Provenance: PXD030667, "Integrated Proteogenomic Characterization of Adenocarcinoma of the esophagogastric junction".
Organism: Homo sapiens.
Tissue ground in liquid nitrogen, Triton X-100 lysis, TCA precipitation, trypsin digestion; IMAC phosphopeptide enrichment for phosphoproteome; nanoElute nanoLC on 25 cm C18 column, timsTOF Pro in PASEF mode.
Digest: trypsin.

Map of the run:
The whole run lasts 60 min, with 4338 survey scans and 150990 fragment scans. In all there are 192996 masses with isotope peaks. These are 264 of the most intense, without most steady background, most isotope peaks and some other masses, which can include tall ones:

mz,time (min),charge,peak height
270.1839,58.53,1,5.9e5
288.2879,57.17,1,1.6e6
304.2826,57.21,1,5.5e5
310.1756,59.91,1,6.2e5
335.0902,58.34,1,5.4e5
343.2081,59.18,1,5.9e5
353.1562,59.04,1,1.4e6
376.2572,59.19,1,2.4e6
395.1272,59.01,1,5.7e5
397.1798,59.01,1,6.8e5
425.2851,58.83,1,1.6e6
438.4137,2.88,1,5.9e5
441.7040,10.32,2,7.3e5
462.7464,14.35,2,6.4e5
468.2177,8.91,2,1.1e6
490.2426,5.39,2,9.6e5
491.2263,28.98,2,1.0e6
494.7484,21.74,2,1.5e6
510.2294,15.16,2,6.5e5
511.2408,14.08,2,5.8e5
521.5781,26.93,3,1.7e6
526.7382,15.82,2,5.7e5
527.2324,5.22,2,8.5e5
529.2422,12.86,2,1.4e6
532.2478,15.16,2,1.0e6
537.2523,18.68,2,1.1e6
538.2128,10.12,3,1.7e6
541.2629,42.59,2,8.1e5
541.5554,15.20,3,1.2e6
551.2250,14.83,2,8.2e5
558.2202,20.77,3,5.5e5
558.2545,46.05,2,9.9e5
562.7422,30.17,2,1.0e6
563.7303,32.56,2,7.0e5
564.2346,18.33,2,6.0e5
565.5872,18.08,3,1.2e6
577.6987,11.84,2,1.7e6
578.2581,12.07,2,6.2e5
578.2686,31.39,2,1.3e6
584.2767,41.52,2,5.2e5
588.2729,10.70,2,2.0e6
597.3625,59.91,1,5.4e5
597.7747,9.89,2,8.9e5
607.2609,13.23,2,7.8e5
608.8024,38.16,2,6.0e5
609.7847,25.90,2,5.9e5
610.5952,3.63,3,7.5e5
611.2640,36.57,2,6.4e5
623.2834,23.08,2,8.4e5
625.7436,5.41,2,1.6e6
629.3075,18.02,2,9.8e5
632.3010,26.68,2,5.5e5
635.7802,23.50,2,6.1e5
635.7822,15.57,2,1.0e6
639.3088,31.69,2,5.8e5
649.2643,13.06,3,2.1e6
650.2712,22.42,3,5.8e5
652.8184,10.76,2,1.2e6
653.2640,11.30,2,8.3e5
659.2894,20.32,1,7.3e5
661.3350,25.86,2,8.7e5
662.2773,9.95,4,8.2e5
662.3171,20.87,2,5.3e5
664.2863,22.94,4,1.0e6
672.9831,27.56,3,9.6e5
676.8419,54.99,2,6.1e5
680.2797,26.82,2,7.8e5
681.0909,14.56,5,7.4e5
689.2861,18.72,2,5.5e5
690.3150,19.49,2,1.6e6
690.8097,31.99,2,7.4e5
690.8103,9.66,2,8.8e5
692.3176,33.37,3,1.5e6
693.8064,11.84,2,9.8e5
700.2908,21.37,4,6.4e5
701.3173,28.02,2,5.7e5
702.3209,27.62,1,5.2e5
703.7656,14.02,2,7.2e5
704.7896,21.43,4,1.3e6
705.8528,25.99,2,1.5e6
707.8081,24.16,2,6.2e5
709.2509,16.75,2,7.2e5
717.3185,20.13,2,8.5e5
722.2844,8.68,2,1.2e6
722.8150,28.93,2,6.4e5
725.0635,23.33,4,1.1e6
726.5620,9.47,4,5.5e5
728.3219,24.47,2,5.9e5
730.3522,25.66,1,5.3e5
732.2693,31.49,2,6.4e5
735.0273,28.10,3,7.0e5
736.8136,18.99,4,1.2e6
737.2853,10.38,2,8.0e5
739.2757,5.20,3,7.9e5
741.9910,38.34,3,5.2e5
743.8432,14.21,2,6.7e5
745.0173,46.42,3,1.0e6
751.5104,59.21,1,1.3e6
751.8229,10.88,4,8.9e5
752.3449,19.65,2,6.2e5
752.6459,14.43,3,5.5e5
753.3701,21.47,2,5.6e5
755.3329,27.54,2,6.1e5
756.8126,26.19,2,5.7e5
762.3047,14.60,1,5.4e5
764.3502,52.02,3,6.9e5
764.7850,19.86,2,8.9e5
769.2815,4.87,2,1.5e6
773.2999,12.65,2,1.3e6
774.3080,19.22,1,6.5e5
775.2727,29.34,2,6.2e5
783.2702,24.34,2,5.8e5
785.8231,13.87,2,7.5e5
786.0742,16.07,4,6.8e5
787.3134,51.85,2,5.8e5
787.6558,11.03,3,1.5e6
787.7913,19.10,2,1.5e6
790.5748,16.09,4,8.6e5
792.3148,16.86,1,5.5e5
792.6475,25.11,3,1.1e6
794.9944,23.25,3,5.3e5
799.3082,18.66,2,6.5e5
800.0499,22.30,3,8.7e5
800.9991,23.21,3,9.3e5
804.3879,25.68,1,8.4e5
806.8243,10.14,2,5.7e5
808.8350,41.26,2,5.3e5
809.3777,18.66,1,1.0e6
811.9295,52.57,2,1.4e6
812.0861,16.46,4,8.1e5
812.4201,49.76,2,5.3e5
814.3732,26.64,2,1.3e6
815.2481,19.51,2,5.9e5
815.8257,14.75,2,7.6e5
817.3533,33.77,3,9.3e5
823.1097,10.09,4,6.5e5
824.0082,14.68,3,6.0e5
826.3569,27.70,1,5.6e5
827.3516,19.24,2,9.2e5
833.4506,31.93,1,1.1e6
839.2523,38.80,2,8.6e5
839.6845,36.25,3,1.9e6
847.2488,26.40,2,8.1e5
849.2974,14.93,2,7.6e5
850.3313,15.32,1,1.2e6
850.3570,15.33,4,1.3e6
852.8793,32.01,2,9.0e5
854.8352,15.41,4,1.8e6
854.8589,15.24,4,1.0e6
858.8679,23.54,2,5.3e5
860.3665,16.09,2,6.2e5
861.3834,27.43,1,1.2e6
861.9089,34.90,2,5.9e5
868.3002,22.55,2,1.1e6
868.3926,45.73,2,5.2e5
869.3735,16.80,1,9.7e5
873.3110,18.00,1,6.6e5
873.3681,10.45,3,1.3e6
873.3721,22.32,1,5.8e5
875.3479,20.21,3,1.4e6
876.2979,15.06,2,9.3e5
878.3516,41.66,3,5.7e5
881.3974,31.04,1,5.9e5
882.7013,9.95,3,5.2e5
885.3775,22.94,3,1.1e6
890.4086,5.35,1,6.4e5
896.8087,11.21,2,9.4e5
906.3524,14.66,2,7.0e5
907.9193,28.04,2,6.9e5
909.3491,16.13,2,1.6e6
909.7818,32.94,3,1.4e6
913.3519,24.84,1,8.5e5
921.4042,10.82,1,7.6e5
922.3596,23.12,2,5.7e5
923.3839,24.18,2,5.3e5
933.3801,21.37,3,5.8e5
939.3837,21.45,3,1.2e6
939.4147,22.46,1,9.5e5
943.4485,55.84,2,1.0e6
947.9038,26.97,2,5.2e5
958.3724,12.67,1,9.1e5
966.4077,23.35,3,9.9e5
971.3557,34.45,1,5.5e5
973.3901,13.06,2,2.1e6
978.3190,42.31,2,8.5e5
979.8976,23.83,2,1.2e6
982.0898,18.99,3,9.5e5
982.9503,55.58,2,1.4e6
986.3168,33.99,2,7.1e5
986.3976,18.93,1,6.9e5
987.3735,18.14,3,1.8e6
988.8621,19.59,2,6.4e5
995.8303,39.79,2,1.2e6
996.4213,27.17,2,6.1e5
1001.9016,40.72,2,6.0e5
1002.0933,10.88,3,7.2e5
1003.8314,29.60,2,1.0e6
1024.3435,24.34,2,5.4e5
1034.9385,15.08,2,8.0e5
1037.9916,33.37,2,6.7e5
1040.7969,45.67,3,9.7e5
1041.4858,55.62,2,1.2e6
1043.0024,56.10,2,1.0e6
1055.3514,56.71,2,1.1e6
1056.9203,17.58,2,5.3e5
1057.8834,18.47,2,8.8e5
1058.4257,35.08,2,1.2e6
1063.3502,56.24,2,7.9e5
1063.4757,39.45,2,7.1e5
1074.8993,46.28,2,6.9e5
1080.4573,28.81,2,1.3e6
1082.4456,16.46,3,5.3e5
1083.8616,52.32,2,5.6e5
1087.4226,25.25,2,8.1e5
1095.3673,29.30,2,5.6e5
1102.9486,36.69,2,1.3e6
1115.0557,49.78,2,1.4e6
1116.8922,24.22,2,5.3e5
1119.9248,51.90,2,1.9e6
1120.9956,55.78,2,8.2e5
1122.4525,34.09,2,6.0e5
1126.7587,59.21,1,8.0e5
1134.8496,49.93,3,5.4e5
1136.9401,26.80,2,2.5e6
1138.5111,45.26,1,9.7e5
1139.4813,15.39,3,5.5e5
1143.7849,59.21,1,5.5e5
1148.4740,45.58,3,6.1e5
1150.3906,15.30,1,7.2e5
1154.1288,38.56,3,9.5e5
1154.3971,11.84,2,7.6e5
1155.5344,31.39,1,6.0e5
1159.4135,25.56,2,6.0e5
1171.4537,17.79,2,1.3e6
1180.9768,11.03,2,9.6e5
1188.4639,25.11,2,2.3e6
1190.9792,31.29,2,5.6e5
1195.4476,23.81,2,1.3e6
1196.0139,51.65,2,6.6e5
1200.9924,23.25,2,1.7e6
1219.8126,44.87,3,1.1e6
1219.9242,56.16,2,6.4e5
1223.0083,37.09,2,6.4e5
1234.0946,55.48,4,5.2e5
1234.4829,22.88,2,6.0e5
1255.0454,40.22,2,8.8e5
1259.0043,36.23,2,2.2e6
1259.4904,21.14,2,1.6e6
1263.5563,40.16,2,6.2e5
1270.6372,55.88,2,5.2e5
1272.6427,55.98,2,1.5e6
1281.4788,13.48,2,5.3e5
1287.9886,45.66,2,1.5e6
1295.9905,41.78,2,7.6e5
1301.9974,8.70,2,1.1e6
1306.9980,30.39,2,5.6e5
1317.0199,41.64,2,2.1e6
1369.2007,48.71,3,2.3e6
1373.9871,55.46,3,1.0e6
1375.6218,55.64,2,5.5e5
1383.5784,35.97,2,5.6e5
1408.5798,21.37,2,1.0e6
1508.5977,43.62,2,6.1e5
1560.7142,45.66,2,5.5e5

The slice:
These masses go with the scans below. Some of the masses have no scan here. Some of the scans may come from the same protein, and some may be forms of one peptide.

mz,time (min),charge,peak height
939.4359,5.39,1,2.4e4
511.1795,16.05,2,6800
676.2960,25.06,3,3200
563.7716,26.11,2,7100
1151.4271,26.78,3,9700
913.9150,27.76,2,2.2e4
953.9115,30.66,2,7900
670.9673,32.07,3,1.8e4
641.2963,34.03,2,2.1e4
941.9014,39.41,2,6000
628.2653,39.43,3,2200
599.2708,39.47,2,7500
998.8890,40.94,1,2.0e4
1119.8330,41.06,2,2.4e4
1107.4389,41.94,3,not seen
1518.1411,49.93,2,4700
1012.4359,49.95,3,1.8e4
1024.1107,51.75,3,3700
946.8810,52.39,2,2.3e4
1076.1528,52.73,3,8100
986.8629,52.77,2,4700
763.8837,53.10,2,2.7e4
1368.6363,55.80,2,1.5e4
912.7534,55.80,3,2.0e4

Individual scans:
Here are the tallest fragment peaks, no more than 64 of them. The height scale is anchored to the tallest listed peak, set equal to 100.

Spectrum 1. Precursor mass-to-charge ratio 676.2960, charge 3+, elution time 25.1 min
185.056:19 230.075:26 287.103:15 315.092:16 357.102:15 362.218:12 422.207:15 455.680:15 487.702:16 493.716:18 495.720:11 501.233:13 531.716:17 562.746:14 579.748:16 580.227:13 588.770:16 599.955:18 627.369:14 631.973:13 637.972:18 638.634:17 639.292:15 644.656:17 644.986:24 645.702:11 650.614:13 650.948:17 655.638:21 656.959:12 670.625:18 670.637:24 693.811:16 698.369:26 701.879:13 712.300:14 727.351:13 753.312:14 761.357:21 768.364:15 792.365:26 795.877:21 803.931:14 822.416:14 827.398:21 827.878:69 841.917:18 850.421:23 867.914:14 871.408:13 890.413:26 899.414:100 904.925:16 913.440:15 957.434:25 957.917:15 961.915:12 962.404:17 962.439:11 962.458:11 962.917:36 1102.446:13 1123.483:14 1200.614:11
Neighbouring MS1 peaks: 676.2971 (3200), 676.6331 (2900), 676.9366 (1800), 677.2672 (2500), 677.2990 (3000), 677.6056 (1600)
Sequence: NDGSAERPYFM[Oxidation]SS[Phospho]TLKK
Certainty: low, 45%
Alternative assignments: NDGSAERPYFM[Oxidation]S[Phospho]STLKK (very low, 25%); NDGSAERPYFM[Oxidation]SST[Phospho]LKK (very low, 15%)
These differ only in where the modification sits.
Peak labels for the leading candidate: b2 at 230.075; b3 at 287.103; b4-17 at 357.102; b9^2+ at 495.720; parent-17^3+ at 670.625; b7-18 at 712.300; y11^2+ at 727.351; y13^2+ at 827.398; b15-98^2+ at 827.878; y15-98^2+ at 850.421; y7 at 890.413; y15^2+ at 899.414

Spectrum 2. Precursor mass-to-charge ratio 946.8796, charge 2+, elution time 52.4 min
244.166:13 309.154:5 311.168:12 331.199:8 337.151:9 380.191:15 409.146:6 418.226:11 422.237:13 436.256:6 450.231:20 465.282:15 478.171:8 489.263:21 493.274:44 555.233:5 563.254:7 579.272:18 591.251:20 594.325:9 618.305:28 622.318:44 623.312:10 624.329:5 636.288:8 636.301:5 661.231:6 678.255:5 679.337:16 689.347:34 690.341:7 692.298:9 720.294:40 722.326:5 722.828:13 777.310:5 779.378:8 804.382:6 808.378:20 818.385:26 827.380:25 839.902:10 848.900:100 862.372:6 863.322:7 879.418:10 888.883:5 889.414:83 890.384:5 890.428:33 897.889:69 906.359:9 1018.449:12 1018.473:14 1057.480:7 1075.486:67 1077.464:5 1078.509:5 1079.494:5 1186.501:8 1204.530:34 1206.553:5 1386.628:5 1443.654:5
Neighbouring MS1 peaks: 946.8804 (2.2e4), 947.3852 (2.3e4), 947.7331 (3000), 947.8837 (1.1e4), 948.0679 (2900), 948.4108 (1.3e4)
Sequence: AS[Phospho]LGS[Phospho]LEGEAEAEASSPK
Certainty: very high, 99%
Peak labels: y2 at 244.166; b4-98 at 311.168; y3 at 331.199; b4 at 409.146; y4 at 418.226; b5-98 at 478.171; y5 at 489.263; b6-98 at 591.251; y6 at 618.305; y7 at 689.347; b7-98 at 720.294; y15-98^2+ at 722.326; b8-98 at 777.310; y8 at 818.385; y17-98^2+ at 862.372; y9 at 889.414; parent-98^2+ at 897.889; b9-98 at 906.359; y10 at 1018.473; y11-18 at 1057.480; y11 at 1075.486; y12-18 at 1186.501; y12 at 1204.530; y14-98 at 1386.628; y15-98 at 1443.654

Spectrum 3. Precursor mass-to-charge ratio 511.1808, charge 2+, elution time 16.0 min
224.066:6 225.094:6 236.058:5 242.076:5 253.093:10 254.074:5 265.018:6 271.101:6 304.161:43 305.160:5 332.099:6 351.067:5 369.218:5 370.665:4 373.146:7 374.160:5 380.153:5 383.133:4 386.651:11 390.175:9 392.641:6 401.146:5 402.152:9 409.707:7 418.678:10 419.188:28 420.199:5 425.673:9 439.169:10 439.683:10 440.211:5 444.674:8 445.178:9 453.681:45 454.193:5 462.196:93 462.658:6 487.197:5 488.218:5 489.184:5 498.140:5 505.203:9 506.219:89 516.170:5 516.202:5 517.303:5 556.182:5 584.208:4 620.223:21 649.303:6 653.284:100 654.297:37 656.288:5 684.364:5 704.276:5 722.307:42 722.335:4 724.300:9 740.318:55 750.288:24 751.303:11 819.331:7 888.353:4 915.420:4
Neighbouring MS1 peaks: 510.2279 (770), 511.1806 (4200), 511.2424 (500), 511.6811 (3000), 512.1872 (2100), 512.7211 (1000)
Sequence: S[Phospho]NSFSDER
Certainty: very high, 98%
Peak labels: b2-17 at 265.018; b3-98 at 271.101; y2 at 304.161; b3-18 at 351.067; y6^2+ at 370.665; y7-18^2+ at 418.678; y3 at 419.188; parent-98^2+ at 462.196; b4-18 at 498.140; b5-98 at 505.203; y4 at 506.219; b6-98 at 620.223; y5 at 653.284; y6-18 at 722.307; y6 at 740.318

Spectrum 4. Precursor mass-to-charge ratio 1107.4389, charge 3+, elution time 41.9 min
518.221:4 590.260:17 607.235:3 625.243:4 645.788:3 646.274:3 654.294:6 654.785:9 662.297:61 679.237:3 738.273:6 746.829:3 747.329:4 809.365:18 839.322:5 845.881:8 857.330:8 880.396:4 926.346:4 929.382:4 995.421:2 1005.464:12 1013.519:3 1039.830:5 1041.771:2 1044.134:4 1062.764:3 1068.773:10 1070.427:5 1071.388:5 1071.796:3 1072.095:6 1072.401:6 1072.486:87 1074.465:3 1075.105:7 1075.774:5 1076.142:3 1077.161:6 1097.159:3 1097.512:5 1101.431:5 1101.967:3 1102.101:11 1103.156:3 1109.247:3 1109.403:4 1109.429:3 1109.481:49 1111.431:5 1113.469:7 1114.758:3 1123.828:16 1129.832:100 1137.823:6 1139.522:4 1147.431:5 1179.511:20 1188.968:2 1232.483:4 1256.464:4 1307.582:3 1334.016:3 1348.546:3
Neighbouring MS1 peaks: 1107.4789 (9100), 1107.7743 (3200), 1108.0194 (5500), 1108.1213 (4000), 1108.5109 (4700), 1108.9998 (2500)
Sequence: TDSFSSMTSDSDTTS[Phospho]PTGQQPSDAFPEDSSK
Certainty: moderate, 80%
Peak labels: internal PSDAF at 518.221; y11^2+ at 590.260; b6-18 at 607.235; b6 at 625.243; y12^2+ at 654.294; y6 at 662.297; b7-18 at 738.273; y14^2+ at 746.829; y14^2+ isotope at 747.329; y7 at 809.365; b8-18 at 839.322; y16^2+ at 845.881; b8 at 857.330; y8 at 880.396; b9-18 at 926.346; y17^2+ at 929.382; y9 at 995.421; parent-18^3+ at 1101.431; y11 at 1179.511; y22^2+ at 1188.968; y23^2+ at 1232.483; y12 at 1307.582; y25^2+ at 1348.546

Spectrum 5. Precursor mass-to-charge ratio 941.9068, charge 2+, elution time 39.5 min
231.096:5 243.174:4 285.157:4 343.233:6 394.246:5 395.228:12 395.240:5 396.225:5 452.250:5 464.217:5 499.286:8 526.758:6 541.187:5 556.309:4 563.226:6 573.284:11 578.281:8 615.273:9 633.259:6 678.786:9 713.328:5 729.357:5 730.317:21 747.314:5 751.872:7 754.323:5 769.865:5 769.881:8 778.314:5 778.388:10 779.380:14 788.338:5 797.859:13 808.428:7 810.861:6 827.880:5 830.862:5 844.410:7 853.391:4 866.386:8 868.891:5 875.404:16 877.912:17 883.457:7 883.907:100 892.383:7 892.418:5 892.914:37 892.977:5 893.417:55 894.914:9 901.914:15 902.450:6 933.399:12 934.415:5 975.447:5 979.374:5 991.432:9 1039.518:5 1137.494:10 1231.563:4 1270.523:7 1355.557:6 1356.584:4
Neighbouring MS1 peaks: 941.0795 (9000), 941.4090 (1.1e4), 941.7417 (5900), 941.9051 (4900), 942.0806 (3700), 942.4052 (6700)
Sequence: NDGSAERPYFMSST[Phospho]LK
Certainty: low, 55%
Alternative assignments: NDGSAERPYFMSS[Phospho]TLK (very low, 25%); NDGSAERPYFMS[Phospho]STLK (very low, 10%)
These differ only in where the modification sits.
Peak labels for the leading candidate: y2-17 at 243.174; y3-98 at 343.233; y5 at 615.273; b7 at 730.317; y14-98^2+ at 778.388; parent-98^2+ at 892.914; parent-98^2+ isotope at 893.417; parent-17^2+ at 933.399; b10 at 1137.494; b12 at 1355.557

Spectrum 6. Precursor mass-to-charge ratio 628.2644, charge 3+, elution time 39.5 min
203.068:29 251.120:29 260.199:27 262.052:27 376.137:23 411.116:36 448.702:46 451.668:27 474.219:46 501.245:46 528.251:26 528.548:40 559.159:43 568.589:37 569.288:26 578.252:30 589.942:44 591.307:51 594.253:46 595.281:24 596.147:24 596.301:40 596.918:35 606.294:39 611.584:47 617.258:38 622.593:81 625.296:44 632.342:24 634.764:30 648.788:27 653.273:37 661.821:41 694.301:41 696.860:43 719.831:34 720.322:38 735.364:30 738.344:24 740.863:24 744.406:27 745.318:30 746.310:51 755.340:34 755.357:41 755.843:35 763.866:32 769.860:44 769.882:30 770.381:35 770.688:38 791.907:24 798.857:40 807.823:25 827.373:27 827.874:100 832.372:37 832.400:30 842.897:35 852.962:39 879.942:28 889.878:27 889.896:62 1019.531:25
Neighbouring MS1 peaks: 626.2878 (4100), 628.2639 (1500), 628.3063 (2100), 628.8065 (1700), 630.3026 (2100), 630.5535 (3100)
Sequence: NDGSAERPYFMSS[Phospho]TLK
Certainty: very low, 35%
Alternative assignments: NDGSAERPY[Phospho]FMSSTLK (very low, 20%); NDGSAERPYFMS[Phospho]STLK (very low, 20%); NDGSAERPYFMSST[Phospho]LK (very low, 10%)
These differ only in where the modification sits.
Peak labels for the leading candidate: y2 at 260.199; y4 at 528.251; parent-17^3+ at 622.593; b11^2+ at 634.764; y11^2+ at 719.831; y6 at 746.310; y12^2+ at 755.340; y12^2+ isotope at 755.843; y13^2+ at 798.857; b8 at 827.373

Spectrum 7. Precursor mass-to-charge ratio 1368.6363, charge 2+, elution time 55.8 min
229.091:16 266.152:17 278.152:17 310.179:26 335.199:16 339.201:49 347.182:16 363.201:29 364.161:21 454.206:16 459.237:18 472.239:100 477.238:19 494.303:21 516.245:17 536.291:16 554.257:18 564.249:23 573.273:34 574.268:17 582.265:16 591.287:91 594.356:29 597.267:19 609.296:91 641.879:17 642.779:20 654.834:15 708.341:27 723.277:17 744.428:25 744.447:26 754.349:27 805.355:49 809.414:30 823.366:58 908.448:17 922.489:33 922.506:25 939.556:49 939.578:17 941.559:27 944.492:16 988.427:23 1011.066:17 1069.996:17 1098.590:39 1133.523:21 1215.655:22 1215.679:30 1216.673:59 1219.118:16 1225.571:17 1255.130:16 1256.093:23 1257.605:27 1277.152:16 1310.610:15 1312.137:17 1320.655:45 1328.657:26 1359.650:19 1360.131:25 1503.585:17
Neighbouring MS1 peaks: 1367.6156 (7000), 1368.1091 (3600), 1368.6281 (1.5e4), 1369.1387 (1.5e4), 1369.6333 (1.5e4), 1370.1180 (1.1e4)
Sequence: EPHLNYS[Phospho]PTC[Carbamidomethyl]LEPPVLSIHPGAID
Certainty: moderate, 80%
Alternative assignments: EPHLNYSPT[Phospho]C[Carbamidomethyl]LEPPVLSIHPGAID (very low, 10%)
These differ only in where the modification sits.
Peak labels for the leading candidate: internal PGAI at 339.201; b3 at 364.161; b4-18 at 459.237; y5 at 472.239; b5-18 at 573.273; b5 at 591.287; y6 at 609.296; b6 at 754.349; y8 at 809.414; b7-98 at 823.366; y12 at 1215.679; y23-98^2+ at 1255.130; parent-17^2+ at 1360.131; b12-18 at 1503.585

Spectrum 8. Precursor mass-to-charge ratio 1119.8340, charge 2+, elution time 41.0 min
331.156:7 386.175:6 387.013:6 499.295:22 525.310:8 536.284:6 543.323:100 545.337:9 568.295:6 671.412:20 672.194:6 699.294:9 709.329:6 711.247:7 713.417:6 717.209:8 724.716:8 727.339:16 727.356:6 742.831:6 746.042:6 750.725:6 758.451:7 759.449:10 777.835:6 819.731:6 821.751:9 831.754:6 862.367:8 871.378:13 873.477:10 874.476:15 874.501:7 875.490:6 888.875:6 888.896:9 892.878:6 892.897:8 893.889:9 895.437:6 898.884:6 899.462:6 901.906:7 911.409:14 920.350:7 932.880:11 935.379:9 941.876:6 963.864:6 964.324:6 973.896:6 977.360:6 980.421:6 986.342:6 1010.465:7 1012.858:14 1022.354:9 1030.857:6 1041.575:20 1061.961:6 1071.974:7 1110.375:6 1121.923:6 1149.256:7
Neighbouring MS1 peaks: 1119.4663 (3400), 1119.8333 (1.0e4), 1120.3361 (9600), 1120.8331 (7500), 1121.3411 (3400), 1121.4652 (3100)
Sequence: none found

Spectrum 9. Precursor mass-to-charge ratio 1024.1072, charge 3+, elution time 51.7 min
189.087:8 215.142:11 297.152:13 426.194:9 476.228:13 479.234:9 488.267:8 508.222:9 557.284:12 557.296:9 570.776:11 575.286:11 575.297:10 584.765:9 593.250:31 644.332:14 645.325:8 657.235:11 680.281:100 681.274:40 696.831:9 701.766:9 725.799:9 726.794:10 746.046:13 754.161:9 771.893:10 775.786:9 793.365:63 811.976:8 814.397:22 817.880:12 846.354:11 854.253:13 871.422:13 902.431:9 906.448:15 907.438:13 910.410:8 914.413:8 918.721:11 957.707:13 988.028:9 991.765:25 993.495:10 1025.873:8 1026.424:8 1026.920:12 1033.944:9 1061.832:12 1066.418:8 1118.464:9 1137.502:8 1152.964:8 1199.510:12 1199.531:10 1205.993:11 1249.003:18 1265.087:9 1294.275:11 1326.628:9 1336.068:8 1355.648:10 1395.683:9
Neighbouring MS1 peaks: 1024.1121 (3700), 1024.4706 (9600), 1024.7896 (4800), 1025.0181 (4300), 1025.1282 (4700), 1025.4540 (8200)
Sequence: LSTSSVSSTGSSSLLEDS[Phospho]EDDLLSDSESR
Certainty: moderate, 70%
Alternative assignments: LSTSSVSSTGSSS[Phospho]LLEDSEDDLLSDSESR (very low, 5%)
These differ only in where the modification sits.
Peak labels for the leading candidate: b5 at 476.228; b6-18 at 557.296; b6 at 575.297; y5 at 593.250; y6 at 680.281; y7 at 793.365; y15-98^2+ at 846.354; y8 at 906.448; b10 at 907.438; y21-17^2+ at 1152.964

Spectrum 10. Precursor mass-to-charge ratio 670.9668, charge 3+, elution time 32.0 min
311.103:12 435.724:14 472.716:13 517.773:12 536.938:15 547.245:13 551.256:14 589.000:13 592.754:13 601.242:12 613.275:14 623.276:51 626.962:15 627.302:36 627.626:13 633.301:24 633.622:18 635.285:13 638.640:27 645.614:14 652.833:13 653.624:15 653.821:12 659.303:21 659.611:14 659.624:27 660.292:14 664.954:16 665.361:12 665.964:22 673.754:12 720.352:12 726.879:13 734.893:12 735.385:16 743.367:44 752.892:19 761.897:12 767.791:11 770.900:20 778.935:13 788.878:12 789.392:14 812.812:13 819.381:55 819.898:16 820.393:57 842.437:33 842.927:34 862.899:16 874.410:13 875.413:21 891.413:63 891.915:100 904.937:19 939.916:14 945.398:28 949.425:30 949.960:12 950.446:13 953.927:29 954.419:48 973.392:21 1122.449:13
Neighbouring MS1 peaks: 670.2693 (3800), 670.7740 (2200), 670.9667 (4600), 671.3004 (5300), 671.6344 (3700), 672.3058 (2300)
Sequence: NDGSAERPYFMSS[Phospho]TLKK
Certainty: low, 40%
Alternative assignments: NDGSAERPYFMSST[Phospho]LKK (very low, 30%); NDGSAERPYFMS[Phospho]STLKK (very low, 20%)
These differ only in where the modification sits.
Peak labels for the leading candidate: parent-18^3+ at 664.954; y12-98^2+ at 734.893; y6 at 743.367; y13^2+ at 819.381; y15-98^2+ at 842.437; y14^2+ at 862.899; y7 at 874.410; y15^2+ at 891.413; y15^2+ isotope at 891.915; y16-18^2+ at 939.916; b9-17 at 973.392

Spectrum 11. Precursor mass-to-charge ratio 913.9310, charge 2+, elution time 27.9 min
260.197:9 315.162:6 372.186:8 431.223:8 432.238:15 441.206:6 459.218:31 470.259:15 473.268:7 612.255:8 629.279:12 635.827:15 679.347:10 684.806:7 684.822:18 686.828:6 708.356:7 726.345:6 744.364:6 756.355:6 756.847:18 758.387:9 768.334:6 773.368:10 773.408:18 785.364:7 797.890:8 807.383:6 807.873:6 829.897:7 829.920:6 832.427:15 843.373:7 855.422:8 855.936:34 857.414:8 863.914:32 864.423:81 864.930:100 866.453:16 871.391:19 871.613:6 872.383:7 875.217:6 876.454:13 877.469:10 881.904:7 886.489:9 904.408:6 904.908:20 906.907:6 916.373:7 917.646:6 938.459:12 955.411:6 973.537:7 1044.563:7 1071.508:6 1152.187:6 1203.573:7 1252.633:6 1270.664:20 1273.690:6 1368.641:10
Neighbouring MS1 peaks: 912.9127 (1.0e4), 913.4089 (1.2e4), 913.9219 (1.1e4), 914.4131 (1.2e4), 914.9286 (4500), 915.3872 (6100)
Sequence: GGVTGSPEASISGS[Phospho]KGDLK
Certainty: moderate, 75%
Alternative assignments: GGVTGSPEASIS[Phospho]GSKGDLK (very low, 25%)
These differ only in where the modification sits.
Peak labels for the leading candidate: y2 at 260.197; b4 at 315.162; b5 at 372.186; a6 at 431.223; y4 at 432.238; b6-18 at 441.206; b6 at 459.218; y13-98^2+ at 635.827; y14-98^2+ at 679.347; y13^2+ at 684.822; b9 at 756.355; y15^2+ at 756.847; y16-98^2+ at 758.387; y8-98 at 773.408; y16^2+ at 807.383; b10 at 843.373; parent-98^2+ at 864.930; y8 at 871.391; y9-98 at 886.489; b11-18 at 938.459; y10-98 at 973.537; y11-98 at 1044.563; y10 at 1071.508; y13-98 at 1270.664; y13 at 1368.641

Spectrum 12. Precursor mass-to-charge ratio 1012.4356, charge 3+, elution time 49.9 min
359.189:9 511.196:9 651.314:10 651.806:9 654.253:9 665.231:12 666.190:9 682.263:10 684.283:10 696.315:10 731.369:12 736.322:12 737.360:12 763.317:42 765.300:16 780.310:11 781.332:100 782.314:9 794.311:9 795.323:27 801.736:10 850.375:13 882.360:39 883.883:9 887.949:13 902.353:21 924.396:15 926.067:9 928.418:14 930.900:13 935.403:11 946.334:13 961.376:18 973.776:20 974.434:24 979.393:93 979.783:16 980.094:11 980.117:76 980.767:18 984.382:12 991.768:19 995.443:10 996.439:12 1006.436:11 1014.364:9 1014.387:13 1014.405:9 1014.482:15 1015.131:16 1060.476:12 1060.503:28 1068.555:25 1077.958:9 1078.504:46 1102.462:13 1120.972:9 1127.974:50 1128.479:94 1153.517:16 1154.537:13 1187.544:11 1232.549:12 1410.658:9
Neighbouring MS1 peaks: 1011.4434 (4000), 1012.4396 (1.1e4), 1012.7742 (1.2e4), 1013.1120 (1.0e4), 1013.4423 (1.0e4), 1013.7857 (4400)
Sequence: TSTYDNVPSLPGS[Phospho]PGEEASALSSQAC[Carbamidomethyl]DSK
Certainty: high, 85%
Peak labels: internal SALS at 359.189; b6-17 at 665.231; b6 at 682.263; b7-18 at 763.317; b7 at 781.332; y7 at 795.323; y8 at 882.360; y17^2+ at 902.353; y19^2+ at 979.393; y9 at 995.443; parent-18^3+ at 1006.436; b10-18 at 1060.503; b10 at 1078.504; y22^2+ at 1127.974; y22^2+ isotope at 1128.479; y11 at 1153.517

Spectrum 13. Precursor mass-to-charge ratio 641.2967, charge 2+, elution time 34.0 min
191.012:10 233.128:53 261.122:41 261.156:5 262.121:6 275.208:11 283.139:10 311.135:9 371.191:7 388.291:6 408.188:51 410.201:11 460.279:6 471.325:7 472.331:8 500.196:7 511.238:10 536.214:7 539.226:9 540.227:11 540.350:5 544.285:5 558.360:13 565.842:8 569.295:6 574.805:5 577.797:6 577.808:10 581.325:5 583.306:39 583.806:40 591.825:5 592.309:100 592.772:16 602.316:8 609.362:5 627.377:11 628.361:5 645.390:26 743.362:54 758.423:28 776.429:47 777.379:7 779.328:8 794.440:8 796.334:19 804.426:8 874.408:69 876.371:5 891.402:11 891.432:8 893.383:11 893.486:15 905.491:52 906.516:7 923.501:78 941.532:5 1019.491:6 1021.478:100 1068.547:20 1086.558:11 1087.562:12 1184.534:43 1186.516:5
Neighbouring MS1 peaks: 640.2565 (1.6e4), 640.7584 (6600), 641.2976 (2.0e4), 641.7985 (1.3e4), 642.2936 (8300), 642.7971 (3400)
Sequence: PYFMSST[Phospho]LKK
Certainty: high, 85%
Alternative assignments: PYFMSS[Phospho]TLKK (very low, 15%)
These differ only in where the modification sits.
Peak labels for the leading candidate: a2 at 233.128; b2 at 261.122; y2 at 275.208; internal YF at 311.135; y3 at 388.291; b3 at 408.188; y4-98 at 471.325; y8^2+ at 511.238; b4 at 539.226; y5-98 at 558.360; y4 at 569.295; parent-98^2+ at 592.309; y9^2+ at 592.772; y6-98 at 645.390; y6 at 743.362; y7-98 at 776.429; b7-98 at 796.334; y7 at 874.408; y8-98 at 923.501; y8 at 1021.478; y9-98 at 1086.558; y9-98 isotope at 1087.562; y9 at 1184.534

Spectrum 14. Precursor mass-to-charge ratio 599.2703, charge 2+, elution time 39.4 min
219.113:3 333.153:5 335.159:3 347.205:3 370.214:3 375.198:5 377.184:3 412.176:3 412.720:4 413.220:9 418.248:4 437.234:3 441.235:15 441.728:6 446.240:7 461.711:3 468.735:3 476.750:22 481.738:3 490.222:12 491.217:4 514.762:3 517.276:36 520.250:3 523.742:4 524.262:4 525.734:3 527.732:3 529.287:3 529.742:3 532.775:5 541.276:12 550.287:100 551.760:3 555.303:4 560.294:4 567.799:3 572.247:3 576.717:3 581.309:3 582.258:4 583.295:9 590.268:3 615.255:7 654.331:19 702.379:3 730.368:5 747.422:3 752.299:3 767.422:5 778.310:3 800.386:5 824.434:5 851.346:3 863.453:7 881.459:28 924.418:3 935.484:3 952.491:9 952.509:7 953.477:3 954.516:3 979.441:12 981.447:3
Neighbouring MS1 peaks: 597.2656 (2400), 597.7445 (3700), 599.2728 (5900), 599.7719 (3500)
Sequence: FAGGLHFS[Phospho]GPK
Certainty: very high, 99%
Peak labels: b2 at 219.113; b4 at 333.153; y4-98 at 370.214; y8-98^2+ at 412.720; y9-98^2+ at 441.235; b5 at 446.240; y8^2+ at 461.711; y10-98^2+ at 476.750; y9^2+ at 490.222; y5-98 at 517.276; y10^2+ at 525.734; parent-98^2+ at 550.287; a6 at 555.303; b6 at 583.295; parent-18^2+ at 590.268; y5 at 615.255; y6-98 at 654.331; b7 at 730.368; y6 at 752.299; y7-98 at 767.422; y8-98 at 824.434; y9-98 at 881.459; y10-98 at 952.491; b10-98 at 953.477; y9 at 979.441

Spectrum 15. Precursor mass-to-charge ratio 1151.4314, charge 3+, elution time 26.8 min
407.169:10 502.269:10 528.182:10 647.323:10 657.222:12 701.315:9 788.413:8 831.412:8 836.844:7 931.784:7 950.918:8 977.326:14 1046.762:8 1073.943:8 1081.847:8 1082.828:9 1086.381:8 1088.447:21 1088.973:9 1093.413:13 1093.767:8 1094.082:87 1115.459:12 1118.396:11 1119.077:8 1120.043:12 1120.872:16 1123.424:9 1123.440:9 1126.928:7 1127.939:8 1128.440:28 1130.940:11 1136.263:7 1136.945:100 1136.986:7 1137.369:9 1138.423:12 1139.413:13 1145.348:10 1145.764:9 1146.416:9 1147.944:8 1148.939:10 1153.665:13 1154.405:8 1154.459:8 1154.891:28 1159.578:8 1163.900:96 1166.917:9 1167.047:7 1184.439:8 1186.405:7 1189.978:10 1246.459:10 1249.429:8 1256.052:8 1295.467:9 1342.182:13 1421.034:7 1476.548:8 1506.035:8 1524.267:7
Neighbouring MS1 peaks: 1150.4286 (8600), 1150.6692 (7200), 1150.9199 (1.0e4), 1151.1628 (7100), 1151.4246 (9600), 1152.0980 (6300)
Sequence: SSPGLEEQEEEREEEEEEDDDDDDDPTER
Certainty: low, 60%
Peak labels: y4 at 502.269; y27^3+ at 1093.413; b19^2+ at 1130.940; parent-17^3+ at 1145.764; y24^2+ at 1506.035

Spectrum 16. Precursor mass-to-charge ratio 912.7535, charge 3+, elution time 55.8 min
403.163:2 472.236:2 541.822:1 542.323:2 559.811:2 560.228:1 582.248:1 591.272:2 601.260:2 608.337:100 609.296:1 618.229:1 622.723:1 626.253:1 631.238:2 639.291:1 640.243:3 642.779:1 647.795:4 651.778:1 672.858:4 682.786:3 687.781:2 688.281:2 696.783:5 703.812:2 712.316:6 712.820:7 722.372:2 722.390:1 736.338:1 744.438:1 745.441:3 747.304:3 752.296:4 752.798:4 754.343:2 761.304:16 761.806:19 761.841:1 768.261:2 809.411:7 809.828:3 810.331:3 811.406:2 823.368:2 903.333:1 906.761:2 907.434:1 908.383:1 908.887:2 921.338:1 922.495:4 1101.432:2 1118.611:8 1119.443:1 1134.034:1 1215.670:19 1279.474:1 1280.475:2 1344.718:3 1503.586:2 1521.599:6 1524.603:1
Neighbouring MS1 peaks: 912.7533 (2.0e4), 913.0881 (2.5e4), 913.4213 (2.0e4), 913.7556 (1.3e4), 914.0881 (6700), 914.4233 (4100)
Sequence: EPHLNYS[Phospho]PTC[Carbamidomethyl]LEPPVLSIHPGAID
Certainty: very high, 99%
Peak labels: internal C[Carbamidomethyl]LE at 403.163; y5 at 472.236; y11^2+ at 559.811; b9^2+ at 560.228; internal PTC[Carbamidomethyl]LE at 601.260; y12^2+ at 608.337; y6 at 609.296; b10-18^2+ at 631.238; b10^2+ at 640.243; b11-98^2+ at 647.795; y13^2+ at 672.858; b11-18^2+ at 687.781; b11-18^2+ isotope at 688.281; b11^2+ at 696.783; b12-98^2+ at 712.316; b12-98^2+ isotope at 712.820; y7 at 722.372; b6-18 at 736.338; b12-18^2+ at 752.296; b12-17^2+ at 752.798; b6 at 754.343; b12^2+ at 761.304; b12^2+ isotope at 761.806; y8 at 809.411; b13^2+ at 809.828; b13^2+ isotope at 810.331; b7-98 at 823.368; b7-18 at 903.333; parent-18^3+ at 906.761; b7 at 921.338; y9 at 922.495; b9-18 at 1101.432; y11 at 1118.611; b9 at 1119.443; y12 at 1215.670; b10 at 1279.474; b10 isotope at 1280.475; y13 at 1344.718; b12-18 at 1503.586; b12 at 1521.599

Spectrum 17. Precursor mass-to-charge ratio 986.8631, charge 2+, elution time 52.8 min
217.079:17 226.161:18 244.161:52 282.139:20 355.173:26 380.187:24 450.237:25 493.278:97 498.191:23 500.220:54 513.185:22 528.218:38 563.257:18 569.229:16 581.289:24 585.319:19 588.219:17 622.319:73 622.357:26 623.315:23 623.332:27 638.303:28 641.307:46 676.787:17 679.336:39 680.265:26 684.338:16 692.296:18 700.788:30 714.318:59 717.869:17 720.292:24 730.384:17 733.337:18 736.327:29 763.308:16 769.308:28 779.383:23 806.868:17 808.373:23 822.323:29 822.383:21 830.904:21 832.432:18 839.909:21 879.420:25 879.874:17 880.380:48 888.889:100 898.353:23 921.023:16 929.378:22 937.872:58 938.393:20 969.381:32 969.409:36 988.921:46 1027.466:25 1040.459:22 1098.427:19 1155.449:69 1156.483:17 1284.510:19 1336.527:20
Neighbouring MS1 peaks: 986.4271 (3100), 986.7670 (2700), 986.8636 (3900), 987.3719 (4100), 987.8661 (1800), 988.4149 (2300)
Against scan 2, the neutral mass is about 79.97 Da heavier. The peaks in common include scan 2's y2. Shifted by that mass: that scan's y4 to 498.191, y5 to 569.229, y7 to 769.308, y8 to 898.353, y9 to 969.381.
Sequence: AS[Phospho]LGS[Phospho]LEGEAEAEASS[Phospho]PK
Certainty: high, 90%
Alternative assignments: AS[Phospho]LGS[Phospho]LEGEAEAEAS[Phospho]SPK (very low, 10%)
These differ only in where the modification sits.
Peak labels for the leading candidate: y2 at 244.161; y4 at 498.191; y5 at 569.229; y6-18 at 680.265; b7-98 at 720.292; y7 at 769.308; y8 at 898.353; parent-98^2+ at 937.872; y9 at 969.381; y10 at 1098.427; y11 at 1155.449; y12 at 1284.510

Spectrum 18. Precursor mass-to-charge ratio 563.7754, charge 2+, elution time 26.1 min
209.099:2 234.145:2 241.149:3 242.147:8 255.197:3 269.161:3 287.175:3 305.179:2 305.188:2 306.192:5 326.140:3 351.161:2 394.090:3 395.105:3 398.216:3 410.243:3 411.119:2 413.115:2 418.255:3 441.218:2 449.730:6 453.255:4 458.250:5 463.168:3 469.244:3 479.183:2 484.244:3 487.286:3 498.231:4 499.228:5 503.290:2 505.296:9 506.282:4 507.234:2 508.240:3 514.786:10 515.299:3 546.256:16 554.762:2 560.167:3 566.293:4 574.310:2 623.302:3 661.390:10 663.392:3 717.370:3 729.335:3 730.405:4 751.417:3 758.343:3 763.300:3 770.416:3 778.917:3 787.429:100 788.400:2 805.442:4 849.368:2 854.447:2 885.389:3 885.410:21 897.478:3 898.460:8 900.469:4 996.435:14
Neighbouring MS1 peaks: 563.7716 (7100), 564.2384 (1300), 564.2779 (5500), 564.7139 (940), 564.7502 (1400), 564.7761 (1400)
Sequence: LQGS[Phospho]GVSLASK
Certainty: very high, 99%
Peak labels: y2 at 234.145; b2 at 242.147; y3-18 at 287.175; y3 at 305.179; y10-98^2+ at 458.250; y5-18 at 487.286; y10-18^2+ at 498.231; y5 at 505.296; y10^2+ at 507.234; parent-98^2+ at 514.786; y7 at 661.390; y8-98 at 730.405; y9-98 at 787.429; y9 at 885.410; y10-17 at 996.435

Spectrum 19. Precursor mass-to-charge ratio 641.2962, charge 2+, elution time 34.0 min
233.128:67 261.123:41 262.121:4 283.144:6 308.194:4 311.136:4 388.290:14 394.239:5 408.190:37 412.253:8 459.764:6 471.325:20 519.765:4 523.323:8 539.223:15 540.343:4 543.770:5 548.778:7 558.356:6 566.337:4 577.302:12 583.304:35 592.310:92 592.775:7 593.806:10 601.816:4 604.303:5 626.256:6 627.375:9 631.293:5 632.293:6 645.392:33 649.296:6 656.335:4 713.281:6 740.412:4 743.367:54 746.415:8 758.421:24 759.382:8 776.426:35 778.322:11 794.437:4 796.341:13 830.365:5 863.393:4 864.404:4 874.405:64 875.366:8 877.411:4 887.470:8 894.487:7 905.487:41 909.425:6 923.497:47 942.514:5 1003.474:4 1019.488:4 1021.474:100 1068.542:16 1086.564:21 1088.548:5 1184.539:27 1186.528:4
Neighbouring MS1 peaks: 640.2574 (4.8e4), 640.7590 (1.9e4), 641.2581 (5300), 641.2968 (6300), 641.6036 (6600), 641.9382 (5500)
The same precursor as scan 13 and at about the same time. Recurring here: that scan's b2, b3, y3, y6, y7, y8, y9 and y9^2+.
Sequence: PYFMSST[Phospho]LKK
Certainty: high, 95%
Peak labels: a2 at 233.128; b2 at 261.123; internal YF-28 at 283.144; internal YF at 311.136; y3 at 388.290; b3 at 408.190; y4-98 at 471.325; y5-98 at 558.356; parent-98^2+ at 592.310; y9^2+ at 592.775; b5 at 626.256; parent-18^2+ at 632.293; y6-98 at 645.392; y5 at 656.335; y6 at 743.367; y7-98 at 776.426; y7 at 874.405; y8-98 at 923.497; y8 at 1021.474; y9-98 at 1086.564; y9 at 1184.539

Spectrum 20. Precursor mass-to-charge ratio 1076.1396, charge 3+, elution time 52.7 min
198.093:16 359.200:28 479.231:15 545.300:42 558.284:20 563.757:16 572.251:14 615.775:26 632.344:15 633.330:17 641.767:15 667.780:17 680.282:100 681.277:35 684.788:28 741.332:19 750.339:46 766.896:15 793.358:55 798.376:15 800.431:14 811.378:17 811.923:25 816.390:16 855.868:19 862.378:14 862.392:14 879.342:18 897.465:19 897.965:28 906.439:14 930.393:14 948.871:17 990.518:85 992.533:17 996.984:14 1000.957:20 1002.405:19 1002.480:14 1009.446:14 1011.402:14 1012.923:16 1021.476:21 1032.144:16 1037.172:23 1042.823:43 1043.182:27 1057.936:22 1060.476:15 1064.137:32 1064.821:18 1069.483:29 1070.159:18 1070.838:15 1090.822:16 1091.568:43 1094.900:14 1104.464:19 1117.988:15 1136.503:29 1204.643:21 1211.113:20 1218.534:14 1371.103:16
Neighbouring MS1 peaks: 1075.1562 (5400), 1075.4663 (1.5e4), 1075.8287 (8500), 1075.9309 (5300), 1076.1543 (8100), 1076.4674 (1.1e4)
Sequence: RLSTSS[Phospho]VSSTGSSSLLEDSEDDLLSDSESR
Certainty: very low, 20%
Alternative assignments: RLSTSSVS[Phospho]STGSSSLLEDSEDDLLSDSESR (very low, 20%); RLSTS[Phospho]SVSSTGSSSLLEDSEDDLLSDSESR (very low, 10%); RLSTSSVSS[Phospho]TGSSSLLEDSEDDLLSDSESR (very low, 10%)
These differ only in where the modification sits.
Peak labels for the leading candidate: b5 at 545.300; b11^2+ at 572.251; b12^2+ at 615.775; y12-18^2+ at 667.780; y6 at 680.282; b15-18^2+ at 750.339; b16-98^2+ at 766.896; y7 at 793.358; b8-98 at 800.431; b7 at 811.378; y8 at 906.439; b20-98^2+ at 996.984; y9 at 1021.476; parent-18^3+ at 1070.159; y10 at 1136.503

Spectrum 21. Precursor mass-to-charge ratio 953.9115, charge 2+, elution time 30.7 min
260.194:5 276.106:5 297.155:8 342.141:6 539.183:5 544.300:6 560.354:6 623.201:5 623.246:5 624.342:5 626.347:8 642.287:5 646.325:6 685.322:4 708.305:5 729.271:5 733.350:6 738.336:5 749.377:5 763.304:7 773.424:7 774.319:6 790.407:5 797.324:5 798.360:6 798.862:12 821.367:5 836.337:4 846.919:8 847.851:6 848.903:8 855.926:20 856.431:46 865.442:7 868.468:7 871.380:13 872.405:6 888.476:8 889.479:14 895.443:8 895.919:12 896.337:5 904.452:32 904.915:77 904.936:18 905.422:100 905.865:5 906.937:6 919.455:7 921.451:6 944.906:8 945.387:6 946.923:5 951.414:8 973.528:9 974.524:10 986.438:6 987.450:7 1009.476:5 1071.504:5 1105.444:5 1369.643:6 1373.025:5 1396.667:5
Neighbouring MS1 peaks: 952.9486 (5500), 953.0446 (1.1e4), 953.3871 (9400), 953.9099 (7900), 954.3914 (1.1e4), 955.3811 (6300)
Sequence: GGVTGS[Phospho]PEASISGS[Phospho]KGDLK
Certainty: low, 40%
Alternative assignments: GGVT[Phospho]GSPEASISGS[Phospho]KGDLK (very low, 20%); GGVTGS[Phospho]PEASIS[Phospho]GSKGDLK (very low, 15%); GGVT[Phospho]GSPEASIS[Phospho]GSKGDLK (very low, 10%)
These differ only in where the modification sits.
Peak labels for the leading candidate: y2 at 260.194; b4-18 at 297.155; b6 at 539.183; b9-98 at 738.336; y8-98 at 773.424; y16-98^2+ at 798.360; y16-98^2+ isotope at 798.862; y8 at 871.380; parent-98^2+ at 904.915; parent-98^2+ isotope at 905.422; parent-18^2+ at 944.906; parent-17^2+ at 945.387; y10-98 at 973.528; y10-98 isotope at 974.524; y10 at 1071.504; b12-18 at 1105.444

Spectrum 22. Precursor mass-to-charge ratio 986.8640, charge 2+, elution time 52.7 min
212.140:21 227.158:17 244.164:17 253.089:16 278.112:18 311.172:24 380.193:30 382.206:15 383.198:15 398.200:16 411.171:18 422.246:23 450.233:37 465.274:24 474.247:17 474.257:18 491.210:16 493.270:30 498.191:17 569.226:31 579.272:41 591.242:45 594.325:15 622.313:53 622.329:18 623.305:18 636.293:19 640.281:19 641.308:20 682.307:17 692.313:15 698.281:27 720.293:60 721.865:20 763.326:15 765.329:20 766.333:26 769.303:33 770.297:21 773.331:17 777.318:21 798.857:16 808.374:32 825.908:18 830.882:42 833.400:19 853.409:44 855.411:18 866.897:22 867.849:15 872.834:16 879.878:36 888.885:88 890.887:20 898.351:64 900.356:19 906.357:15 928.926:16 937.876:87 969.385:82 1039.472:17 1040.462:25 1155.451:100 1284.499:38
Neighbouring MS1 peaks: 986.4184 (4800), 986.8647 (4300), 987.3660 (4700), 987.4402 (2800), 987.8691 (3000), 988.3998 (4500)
The same precursor as scan 17 and at about the same time. The peaks in common include scan 17's y2, y4, y5, y7, y8, y9, y11 and y12.
Sequence: AS[Phospho]LGS[Phospho]LEGEAEAEASS[Phospho]PK
Certainty: moderate, 80%
Alternative assignments: AS[Phospho]LGS[Phospho]LEGEAEAEAS[Phospho]SPK (very low, 10%)
These differ only in where the modification sits.
Peak labels for the leading candidate: y2 at 244.164; b4-98 at 311.172; y3 at 411.171; y4 at 498.191; y5 at 569.226; y6 at 698.281; b7-98 at 720.293; y7 at 769.303; b8-98 at 777.318; y16^2+ at 867.849; y8 at 898.351; b9-98 at 906.357; parent-98^2+ at 937.876; y9 at 969.385; y11 at 1155.451; y12 at 1284.499

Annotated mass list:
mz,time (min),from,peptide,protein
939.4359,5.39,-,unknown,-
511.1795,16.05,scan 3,S[Phospho]NSFSDER,AHNAK
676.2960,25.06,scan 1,NDGSAERPYFM[Oxidation]SS[Phospho]TLKK (site uncertain),SLC44A2
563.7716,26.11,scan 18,LQGS[Phospho]GVSLASK,AHNAK
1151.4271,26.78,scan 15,SSPGLEEQEEEREEEEEEDDDDDDDPTER (uncertain),"IGSF3, if the peptide is right"
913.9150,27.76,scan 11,GGVTGSPEASISGS[Phospho]KGDLK (site uncertain),AHNAK
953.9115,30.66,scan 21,GGVTGS[Phospho]PEASISGS[Phospho]KGDLK (site uncertain),AHNAK
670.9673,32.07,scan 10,NDGSAERPYFMSS[Phospho]TLKK (site uncertain),SLC44A2
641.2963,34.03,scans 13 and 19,PYFMSST[Phospho]LKK,SLC44A2
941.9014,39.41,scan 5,NDGSAERPYFMSST[Phospho]LK (site uncertain),SLC44A2
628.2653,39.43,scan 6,NDGSAERPYFMSS[Phospho]TLK (site uncertain),SLC44A2
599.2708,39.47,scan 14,FAGGLHFS[Phospho]GPK,AHNAK
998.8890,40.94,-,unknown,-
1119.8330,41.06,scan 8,unknown,-
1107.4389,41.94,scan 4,TDSFSSMTSDSDTTS[Phospho]PTGQQPSDAFPEDSSK (uncertain),"ARHGAP25, if the peptide is right"
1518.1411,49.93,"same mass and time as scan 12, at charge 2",TSTYDNVPSLPGS[Phospho]PGEEASALSSQAC[Carbamidomethyl]DSK,ARHGAP25
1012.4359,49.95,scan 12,TSTYDNVPSLPGS[Phospho]PGEEASALSSQAC[Carbamidomethyl]DSK,ARHGAP25
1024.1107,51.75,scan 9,LSTSSVSSTGSSSLLEDS[Phospho]EDDLLSDSESR (uncertain),"ITPKA, if the peptide is right"
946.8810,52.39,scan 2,AS[Phospho]LGS[Phospho]LEGEAEAEASSPK,AHNAK
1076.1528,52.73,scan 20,RLSTSS[Phospho]VSSTGSSSLLEDSEDDLLSDSESR (only a guess),"ITPKA, if the peptide is right"
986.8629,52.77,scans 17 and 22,AS[Phospho]LGS[Phospho]LEGEAEAEASS[Phospho]PK (site uncertain),AHNAK
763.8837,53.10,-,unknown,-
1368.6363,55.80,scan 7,EPHLNYS[Phospho]PTC[Carbamidomethyl]LEPPVLSIHPGAID (site uncertain),IGSF3
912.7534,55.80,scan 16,EPHLNYS[Phospho]PTC[Carbamidomethyl]LEPPVLSIHPGAID,IGSF3

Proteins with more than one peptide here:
- Scans 1, 5, 6, 10, 13 and 19: 3 peptides of Choline transporter-like protein 2 (SLC44A2, Q8IWA5). These scans cover residues 678-694 of its 706 residues.
- Scans 2, 3, 11, 14, 17, 18, 21 and 22: 5 peptides of Neuroblast differentiation-associated protein AHNAK (AHNAK, Q09666). These scans cover residues 5613-5623, 5726-5744, 5748-5765, 5780-5787 and 5848-5858 of its 5890 residues.